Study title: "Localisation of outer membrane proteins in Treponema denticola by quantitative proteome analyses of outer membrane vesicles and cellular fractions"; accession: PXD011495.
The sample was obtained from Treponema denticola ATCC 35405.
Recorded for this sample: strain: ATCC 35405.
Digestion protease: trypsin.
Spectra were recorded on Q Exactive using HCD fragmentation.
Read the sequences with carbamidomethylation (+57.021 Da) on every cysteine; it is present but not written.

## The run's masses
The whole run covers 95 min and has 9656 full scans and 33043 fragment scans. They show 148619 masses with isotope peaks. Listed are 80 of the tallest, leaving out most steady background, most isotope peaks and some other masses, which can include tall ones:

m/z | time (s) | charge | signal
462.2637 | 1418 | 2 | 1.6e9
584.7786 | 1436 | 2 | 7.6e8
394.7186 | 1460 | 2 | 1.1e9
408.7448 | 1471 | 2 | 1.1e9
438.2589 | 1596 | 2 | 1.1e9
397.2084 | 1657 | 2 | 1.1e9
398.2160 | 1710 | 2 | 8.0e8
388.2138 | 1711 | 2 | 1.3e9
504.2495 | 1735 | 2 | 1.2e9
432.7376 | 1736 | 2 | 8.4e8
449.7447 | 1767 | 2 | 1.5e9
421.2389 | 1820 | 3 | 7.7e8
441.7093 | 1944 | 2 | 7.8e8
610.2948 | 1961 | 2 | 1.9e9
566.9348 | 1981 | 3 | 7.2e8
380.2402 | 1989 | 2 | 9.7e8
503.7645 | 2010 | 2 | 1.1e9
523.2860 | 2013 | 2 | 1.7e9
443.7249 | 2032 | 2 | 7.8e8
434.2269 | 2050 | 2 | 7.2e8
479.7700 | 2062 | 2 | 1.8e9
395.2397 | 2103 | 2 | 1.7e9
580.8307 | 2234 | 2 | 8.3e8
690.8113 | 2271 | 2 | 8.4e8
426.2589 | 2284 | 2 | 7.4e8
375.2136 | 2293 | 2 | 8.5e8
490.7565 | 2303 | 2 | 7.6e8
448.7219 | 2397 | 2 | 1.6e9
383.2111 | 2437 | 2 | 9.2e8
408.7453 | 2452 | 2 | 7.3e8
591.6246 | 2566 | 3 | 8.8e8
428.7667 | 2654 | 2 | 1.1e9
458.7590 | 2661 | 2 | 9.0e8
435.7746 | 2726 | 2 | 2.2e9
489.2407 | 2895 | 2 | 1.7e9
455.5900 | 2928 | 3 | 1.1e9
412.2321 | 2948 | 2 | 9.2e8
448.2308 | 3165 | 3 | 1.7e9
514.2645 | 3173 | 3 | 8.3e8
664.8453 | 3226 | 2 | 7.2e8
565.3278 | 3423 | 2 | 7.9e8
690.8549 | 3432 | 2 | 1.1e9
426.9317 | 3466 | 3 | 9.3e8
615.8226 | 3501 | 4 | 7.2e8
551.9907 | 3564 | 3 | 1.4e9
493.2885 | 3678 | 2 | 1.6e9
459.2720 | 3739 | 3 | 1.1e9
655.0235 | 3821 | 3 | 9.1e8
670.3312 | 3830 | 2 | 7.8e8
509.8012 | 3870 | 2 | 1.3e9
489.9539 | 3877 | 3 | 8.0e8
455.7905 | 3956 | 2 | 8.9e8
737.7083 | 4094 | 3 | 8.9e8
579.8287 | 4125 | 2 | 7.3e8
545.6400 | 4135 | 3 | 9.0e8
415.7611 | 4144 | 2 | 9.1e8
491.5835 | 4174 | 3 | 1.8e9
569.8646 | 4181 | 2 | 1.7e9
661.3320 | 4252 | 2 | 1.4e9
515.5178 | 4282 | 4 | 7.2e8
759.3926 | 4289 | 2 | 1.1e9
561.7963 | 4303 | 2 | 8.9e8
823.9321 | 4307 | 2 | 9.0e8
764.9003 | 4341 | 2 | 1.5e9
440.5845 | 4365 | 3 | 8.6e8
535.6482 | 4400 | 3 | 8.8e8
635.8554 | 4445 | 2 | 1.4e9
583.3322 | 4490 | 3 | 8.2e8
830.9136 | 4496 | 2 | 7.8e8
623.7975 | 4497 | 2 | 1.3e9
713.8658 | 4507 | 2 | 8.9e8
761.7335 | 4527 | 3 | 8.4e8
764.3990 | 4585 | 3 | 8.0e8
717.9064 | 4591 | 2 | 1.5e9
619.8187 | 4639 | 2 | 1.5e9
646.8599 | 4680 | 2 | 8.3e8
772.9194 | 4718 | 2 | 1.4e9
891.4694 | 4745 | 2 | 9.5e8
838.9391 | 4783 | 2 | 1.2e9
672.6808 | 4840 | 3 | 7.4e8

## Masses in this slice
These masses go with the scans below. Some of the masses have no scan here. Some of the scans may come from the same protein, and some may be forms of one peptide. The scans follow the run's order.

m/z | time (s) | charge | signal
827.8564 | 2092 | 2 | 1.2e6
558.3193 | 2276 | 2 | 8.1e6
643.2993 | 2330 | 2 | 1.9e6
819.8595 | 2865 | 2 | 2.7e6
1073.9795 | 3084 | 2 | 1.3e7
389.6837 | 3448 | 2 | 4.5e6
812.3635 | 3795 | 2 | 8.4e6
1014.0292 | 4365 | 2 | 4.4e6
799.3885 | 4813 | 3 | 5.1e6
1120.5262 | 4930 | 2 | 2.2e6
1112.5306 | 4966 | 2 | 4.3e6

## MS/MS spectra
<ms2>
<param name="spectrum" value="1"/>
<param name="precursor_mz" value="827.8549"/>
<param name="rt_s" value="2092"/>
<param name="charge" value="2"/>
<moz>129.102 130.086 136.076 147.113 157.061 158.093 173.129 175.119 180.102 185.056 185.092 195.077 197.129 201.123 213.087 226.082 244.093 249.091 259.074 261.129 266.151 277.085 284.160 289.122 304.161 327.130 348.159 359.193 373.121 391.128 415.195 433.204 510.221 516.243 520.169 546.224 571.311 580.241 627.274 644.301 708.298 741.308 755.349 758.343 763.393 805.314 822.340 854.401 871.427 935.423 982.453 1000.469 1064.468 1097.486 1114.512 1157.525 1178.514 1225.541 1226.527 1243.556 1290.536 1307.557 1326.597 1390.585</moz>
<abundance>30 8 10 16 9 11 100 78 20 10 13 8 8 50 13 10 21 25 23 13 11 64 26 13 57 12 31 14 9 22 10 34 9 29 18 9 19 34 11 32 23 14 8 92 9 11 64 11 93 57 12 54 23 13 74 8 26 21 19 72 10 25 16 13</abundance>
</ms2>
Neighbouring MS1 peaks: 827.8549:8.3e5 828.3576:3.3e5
Candidate: SLM[Oxidation]ENELNQM[Oxidation]EER, probability 0.99
Fragment annotation:
173.13 → a2
871.43 → y7-64
758.34 → y6-64
175.12 → y1
1114.51 → y9-64
1243.56 → y10-64
822.34 → y6
304.16 → y2
935.42 → y7
1000.47 → y8-64
201.12 → b2
433.20 → y3
580.24 → y4
644.30 → y5-64
348.16 → b3
516.24 → y4-64
1178.51 → y9
284.16 → b3-64
1307.56 → y10
708.30 → y5
1064.47 → y8
391.13 → int. M[Oxidation]EN
520.17 → int. M[Oxidation]ENE
1390.59 → y11-64
158.09 → y1-17
805.31 → y6-17
1290.54 → y10-17
415.20 → y3-18

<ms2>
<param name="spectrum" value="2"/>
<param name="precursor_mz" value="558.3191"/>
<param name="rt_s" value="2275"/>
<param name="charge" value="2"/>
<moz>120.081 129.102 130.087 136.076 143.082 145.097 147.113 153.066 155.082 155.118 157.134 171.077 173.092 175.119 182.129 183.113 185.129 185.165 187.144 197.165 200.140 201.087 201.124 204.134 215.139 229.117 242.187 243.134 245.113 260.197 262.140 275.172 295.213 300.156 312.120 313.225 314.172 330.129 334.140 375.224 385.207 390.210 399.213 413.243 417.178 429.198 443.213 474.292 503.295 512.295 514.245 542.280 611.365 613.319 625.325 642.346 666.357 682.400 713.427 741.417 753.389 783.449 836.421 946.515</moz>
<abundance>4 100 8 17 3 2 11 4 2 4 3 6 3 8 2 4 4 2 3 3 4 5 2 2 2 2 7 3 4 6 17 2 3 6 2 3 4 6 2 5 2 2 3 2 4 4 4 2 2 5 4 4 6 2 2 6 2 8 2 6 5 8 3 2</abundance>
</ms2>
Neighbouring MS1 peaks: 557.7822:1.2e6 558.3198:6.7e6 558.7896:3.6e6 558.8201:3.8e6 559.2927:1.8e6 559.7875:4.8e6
Candidate: KAIEAEVLKD, probability 0.99
Fragment annotation:
262.14 → y2
642.35 → b6
741.42 → b7
375.22 → y3
245.11 → y2-17
200.14 → b2
183.11 → b2-17
313.23 → b3
295.21 → b3-18
474.29 → y4
182.13 → b2-18
625.33 → b6-17

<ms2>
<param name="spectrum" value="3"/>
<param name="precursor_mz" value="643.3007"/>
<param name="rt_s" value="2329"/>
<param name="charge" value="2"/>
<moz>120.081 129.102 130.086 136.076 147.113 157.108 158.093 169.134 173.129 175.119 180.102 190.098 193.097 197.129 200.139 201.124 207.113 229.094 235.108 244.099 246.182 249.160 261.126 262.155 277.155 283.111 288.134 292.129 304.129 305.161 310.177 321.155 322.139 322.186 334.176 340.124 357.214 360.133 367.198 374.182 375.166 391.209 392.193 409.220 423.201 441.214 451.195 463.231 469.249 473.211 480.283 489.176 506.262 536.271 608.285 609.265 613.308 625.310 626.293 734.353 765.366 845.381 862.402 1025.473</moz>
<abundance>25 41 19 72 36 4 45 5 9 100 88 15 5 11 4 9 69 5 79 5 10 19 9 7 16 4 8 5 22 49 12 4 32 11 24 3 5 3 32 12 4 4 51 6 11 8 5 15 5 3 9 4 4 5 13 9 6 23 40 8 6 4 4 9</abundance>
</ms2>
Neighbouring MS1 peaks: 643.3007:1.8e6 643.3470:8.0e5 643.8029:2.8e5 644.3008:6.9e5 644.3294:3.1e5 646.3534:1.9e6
Candidate: LM[Oxidation]YQNNMEVK, probability 0.99
Fragment annotation:
136.08 → imm Y
129.10 → y1-18
147.11 → y1
130.09 → y1-17
197.13 → b2-64
423.20 → y7-17^2
246.18 → y2
1025.47 → y8
261.13 → b2
734.35 → y6
357.21 → y3-18
506.26 → y4
845.38 → y7-17
862.40 → y7

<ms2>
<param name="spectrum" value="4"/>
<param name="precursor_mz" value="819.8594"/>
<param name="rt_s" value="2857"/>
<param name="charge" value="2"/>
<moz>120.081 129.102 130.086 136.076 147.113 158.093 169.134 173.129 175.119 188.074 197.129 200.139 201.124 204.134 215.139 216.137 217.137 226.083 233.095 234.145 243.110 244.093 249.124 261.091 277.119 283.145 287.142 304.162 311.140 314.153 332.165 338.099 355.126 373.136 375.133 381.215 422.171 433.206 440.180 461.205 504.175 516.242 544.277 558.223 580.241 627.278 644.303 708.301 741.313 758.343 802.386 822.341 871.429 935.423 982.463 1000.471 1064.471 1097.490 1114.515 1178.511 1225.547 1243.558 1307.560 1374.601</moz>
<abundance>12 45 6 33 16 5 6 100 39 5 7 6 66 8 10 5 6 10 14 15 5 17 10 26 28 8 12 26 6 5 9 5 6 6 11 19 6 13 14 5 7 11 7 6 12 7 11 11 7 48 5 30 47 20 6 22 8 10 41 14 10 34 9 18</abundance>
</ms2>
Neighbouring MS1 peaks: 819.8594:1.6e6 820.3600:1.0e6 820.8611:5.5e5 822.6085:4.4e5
Against scan 1, the neutral mass is about 15.99 Da lighter. Shared peaks include scan 1's y3, y4, y5, y6, y7, y8, y9 and y10. Moved by the same mass: scan 1's b3 to 332.17.
Candidate: SLMENELNQM[Oxidation]EER, probability 0.99
Fragment annotation:
173.13 → a2
201.12 → b2
758.34 → y6-64
871.43 → y7-64
1114.52 → y9-64
175.12 → y1
1243.56 → y10-64
822.34 → y6
304.16 → y2
1000.47 → y8-64
935.42 → y7
1374.60 → y11-64
1178.51 → y9
433.21 → y3
580.24 → y4
375.13 → int. MEN
644.30 → y5-64
708.30 → y5
516.24 → y4-64
332.17 → b3
1307.56 → y10
1064.47 → y8
504.18 → int. MENE
558.22 → b5-17
355.13 → int. ENE-18
373.14 → int. ENE
314.15 → b3-18
461.21 → b4
158.09 → y1-17

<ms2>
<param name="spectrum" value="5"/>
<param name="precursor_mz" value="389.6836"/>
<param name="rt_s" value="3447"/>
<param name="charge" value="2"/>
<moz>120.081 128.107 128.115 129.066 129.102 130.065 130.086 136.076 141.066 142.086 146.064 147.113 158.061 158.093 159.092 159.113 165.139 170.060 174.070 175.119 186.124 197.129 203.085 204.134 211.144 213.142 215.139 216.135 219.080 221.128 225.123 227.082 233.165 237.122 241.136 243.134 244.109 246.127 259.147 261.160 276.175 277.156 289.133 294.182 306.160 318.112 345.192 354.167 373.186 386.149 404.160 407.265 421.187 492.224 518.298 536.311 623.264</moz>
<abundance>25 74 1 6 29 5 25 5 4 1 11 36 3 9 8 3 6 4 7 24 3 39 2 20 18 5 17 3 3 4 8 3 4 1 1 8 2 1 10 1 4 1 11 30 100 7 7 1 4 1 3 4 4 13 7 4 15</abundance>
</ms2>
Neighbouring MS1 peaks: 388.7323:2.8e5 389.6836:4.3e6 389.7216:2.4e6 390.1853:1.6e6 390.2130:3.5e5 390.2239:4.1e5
Candidate: no peptide assigned

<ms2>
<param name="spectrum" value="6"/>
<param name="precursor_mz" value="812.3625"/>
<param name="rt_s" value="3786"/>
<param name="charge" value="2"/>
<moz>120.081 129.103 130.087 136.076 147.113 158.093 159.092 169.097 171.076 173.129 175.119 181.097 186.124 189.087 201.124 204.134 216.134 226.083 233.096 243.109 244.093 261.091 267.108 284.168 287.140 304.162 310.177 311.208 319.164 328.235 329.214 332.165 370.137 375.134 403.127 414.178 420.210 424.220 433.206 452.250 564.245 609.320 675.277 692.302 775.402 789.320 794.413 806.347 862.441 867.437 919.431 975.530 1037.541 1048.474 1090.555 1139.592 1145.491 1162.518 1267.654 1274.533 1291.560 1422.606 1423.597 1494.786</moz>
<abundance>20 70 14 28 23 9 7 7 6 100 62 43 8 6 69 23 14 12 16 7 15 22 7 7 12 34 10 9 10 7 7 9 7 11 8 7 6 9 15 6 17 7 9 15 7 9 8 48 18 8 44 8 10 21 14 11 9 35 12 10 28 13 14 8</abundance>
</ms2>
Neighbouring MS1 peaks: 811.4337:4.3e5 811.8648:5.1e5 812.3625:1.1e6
Candidate: SLMENELNQMEER isolated at M+1, probability 0.99
Fragment annotation:
173.13 → a2
201.12 → b2
175.12 → y1
806.35 → y6
919.43 → y7
1162.52 → y9
304.16 → y2
1291.56 → y10
261.09 → int. ME
1048.47 → y8
564.25 → y4
233.10 → int. ME-28
244.09 → int. EN
433.21 → y3
692.30 → y5
1422.61 → y11
226.08 → int. EN-18
375.13 → int. MEN
1274.53 → y10-17
675.28 → y5-17
789.32 → y6-17
1145.49 → y9-17
332.17 → b3
158.09 → y1-17
243.11 → int. NQ

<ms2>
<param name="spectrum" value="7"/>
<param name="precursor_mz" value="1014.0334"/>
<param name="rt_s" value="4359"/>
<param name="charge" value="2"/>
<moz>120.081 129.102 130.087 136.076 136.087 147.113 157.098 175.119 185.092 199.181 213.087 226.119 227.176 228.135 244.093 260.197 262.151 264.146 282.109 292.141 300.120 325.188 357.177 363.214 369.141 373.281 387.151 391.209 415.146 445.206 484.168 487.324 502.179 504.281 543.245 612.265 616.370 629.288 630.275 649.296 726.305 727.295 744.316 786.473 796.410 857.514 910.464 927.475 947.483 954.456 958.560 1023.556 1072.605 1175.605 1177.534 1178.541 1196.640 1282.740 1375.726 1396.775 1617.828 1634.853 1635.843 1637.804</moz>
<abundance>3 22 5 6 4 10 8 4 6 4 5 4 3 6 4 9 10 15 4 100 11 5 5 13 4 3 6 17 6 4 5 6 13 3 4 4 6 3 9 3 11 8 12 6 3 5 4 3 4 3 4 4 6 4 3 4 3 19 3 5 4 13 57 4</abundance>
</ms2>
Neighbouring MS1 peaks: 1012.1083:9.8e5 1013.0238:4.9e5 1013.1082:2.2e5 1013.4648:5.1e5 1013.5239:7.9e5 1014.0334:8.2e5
Candidate: SPDSDKNPLNTAGIENLIK isolated at M+1, probability 0.90
Fragment annotation:
129.10 → y1-18
1282.74 → y12
502.18 → b5
744.32 → b7
300.12 → b3
726.31 → b7-18
147.11 → y1
630.28 → b6
260.20 → y2
727.30 → b7-17
157.10 → a2
415.15 → int. PDSD
786.47 → y7
185.09 → b2
616.37 → y5
1072.61 → y10
387.15 → b4
487.32 → y4
357.18 → int. IEN
130.09 → y1-17
325.19 → int. NPL
484.17 → b5-18
1396.78 → y13
857.51 → y8
445.21 → int. SDKN
958.56 → y9
282.11 → b3-18
369.14 → b4-18
612.27 → b6-18
543.25 → int. PDSDK
373.28 → y3
954.46 → b9

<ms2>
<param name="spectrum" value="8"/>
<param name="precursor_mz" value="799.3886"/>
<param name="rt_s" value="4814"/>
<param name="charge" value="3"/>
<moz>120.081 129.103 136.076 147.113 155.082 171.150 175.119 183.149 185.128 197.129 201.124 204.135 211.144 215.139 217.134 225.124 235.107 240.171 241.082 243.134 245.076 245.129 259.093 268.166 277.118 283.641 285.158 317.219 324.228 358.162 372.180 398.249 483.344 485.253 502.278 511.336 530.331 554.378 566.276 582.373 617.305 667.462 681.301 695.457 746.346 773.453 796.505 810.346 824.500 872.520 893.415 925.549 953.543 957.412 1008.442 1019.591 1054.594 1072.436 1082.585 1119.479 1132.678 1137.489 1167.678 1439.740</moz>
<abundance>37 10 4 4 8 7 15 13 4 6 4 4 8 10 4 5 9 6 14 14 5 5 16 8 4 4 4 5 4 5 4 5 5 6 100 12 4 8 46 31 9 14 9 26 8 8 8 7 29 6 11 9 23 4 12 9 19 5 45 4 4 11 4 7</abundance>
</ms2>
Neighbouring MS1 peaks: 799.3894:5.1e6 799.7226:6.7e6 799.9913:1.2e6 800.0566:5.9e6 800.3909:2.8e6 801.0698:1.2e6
Candidate: RAGLLALEEEIEDFEDPFM[Oxidation]R, probability 0.99
Fragment annotation:
502.28 → y4-64
566.28 → y4
1082.59 → b10
120.08 → imm F
582.37 → b6
824.50 → b8
695.46 → b7
953.54 → b9
1054.59 → a10
259.09 → int. EE
175.12 → y1
241.08 → int. EE-18
243.13 → int. LE
667.46 → a7
511.34 → b5
1008.44 → y8-64
1137.49 → y9-64
893.42 → y7-64
215.14 → int. LE-28
617.31 → y5-64
681.30 → y5
925.55 → a9
554.38 → a6
746.35 → y6-64
796.51 → a8
1439.74 → b13
810.35 → y6
245.08 → int. ED
398.25 → b4
225.12 → int. LE-18
483.34 → a5
1072.44 → y8
245.13 → int. PF
358.16 → int. IED
277.12 → int. FE
957.41 → y7
217.13 → int. PF-28
283.64 → y4^2
372.18 → int. LEE
185.13 → int. LA

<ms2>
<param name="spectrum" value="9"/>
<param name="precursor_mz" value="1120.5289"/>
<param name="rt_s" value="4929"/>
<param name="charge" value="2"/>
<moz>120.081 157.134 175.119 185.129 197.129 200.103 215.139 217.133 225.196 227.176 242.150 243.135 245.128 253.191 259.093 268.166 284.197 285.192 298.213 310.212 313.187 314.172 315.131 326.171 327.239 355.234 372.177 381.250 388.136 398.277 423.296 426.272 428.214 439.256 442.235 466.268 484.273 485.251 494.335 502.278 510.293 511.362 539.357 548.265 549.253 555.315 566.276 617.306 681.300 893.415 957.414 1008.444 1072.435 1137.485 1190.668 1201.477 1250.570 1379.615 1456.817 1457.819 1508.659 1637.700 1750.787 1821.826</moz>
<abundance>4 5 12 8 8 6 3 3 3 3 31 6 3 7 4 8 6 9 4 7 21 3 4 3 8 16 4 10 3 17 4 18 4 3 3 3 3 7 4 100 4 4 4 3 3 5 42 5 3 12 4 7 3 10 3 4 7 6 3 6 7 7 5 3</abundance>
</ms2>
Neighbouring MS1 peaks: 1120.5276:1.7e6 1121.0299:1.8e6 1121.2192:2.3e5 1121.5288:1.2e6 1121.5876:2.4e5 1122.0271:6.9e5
Relative to scan 8, the neutral mass is about 156.10 Da lighter. Recurring here: that scan's y1, y4, y5, y7 and y8. Moved by the same mass: that scan's b4 to 242.15 (b3 here), b5 to 355.23 (b4 here), b6 to 426.27 (b5 here), b7 to 539.36 (b6 here).
Candidate: AGLLALEEEIEDFEDPFM[Oxidation]R, probability 0.99
Fragment annotation:
502.28 → y4-64
566.28 → y4
242.15 → b3
426.27 → b5
398.28 → a5
355.23 → b4
893.42 → y7-64
175.12 → y1
1137.49 → y9-64
327.24 → a4
1637.70 → y13-64
1508.66 → y12-64
1250.57 → y10-64
1008.44 → y8-64
284.20 → int. GLL
1379.62 → y11-64
617.31 → y5-64
1750.79 → y14-64
120.08 → imm F
298.21 → int. LLA
957.41 → y7
1201.48 → y9
372.18 → int. LEE
511.36 → a6
539.36 → b6
681.30 → y5
314.17 → int. ALE
1821.83 → y15-64
548.27 → y4-18
1072.44 → y8
549.25 → y4-17
388.14 → int. EEE

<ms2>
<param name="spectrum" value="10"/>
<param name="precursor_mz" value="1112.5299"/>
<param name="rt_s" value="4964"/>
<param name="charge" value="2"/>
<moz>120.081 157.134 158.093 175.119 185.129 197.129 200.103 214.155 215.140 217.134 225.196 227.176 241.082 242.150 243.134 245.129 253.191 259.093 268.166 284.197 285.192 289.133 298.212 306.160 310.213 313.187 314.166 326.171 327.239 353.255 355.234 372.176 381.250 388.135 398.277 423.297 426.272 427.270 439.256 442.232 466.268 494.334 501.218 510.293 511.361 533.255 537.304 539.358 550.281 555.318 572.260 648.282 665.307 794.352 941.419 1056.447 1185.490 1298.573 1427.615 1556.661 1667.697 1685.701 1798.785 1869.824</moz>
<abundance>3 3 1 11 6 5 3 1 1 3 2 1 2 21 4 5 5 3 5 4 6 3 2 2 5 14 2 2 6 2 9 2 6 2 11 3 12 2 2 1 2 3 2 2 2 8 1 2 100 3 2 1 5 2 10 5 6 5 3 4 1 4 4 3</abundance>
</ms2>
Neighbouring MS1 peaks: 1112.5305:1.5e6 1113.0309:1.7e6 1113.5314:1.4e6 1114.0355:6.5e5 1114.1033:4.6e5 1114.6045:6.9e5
Relative to scan 9, this peptide measures about 16.00 Da lighter. Recurring here: that scan's b3, b4, b5, b6 and y1. Moved by the same mass: that scan's y4 to 550.28, y5 to 665.31, y7 to 941.42, y8 to 1056.45, y9 to 1185.49.
Candidate: AGLLALEEEIEDFEDPFMR, probability 0.99
Fragment annotation:
550.28 → y4
242.15 → b3
426.27 → b5
175.12 → y1
398.28 → a5
941.42 → y7
355.23 → b4
533.26 → y4-17
185.13 → int. LA
327.24 → a4
1185.49 → y9
1298.57 → y10
1056.45 → y8
245.13 → int. PF
665.31 → y5
1556.66 → y12
1685.70 → y13
284.20 → int. GLL
1798.79 → y14
243.13 → int. LE
120.08 → imm F
1427.62 → y11
289.13 → y2-17
157.13 → int. LA-28
259.09 → int. EE
1869.82 → y15
217.13 → int. PF-28
306.16 → y2
298.21 → int. LLA
511.36 → a6
372.18 → int. LEE
539.36 → b6
501.22 → int. LEEE
794.35 → y6
388.14 → int. EEE
241.08 → int. EE-18
158.09 → y1-17
215.14 → int. LE-28
648.28 → y5-17
227.18 → int. LL
214.16 → a3
1667.70 → y13-18

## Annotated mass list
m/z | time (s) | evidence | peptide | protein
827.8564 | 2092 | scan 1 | SLM[Oxidation]ENELNQM[Oxidation]EER | motA
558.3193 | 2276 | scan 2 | KAIEAEVLKD | motA
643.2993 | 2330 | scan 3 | LM[Oxidation]YQNNMEVK | motA
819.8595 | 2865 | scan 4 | SLMENELNQM[Oxidation]EER | motA
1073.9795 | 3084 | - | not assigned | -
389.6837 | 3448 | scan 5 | not assigned | -
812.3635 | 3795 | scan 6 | SLMENELNQMEER isolated at M+1 | motA
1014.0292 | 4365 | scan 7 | SPDSDKNPLNTAGIENLIK isolated at M+1 | Lipoprotein (Q73KM9)
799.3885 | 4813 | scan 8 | RAGLLALEEEIEDFEDPFM[Oxidation]R | motA
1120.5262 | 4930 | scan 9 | AGLLALEEEIEDFEDPFM[Oxidation]R | motA
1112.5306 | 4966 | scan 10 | AGLLALEEEIEDFEDPFMR | motA

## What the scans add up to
- Scans 1, 2, 3, 4, 6, 8, 9 and 10: 5 peptides of Motility protein A (motA, F7IWN1). These scans cover residues 89-108, 125-137, 206-215 and 250-259 of its 259 residues.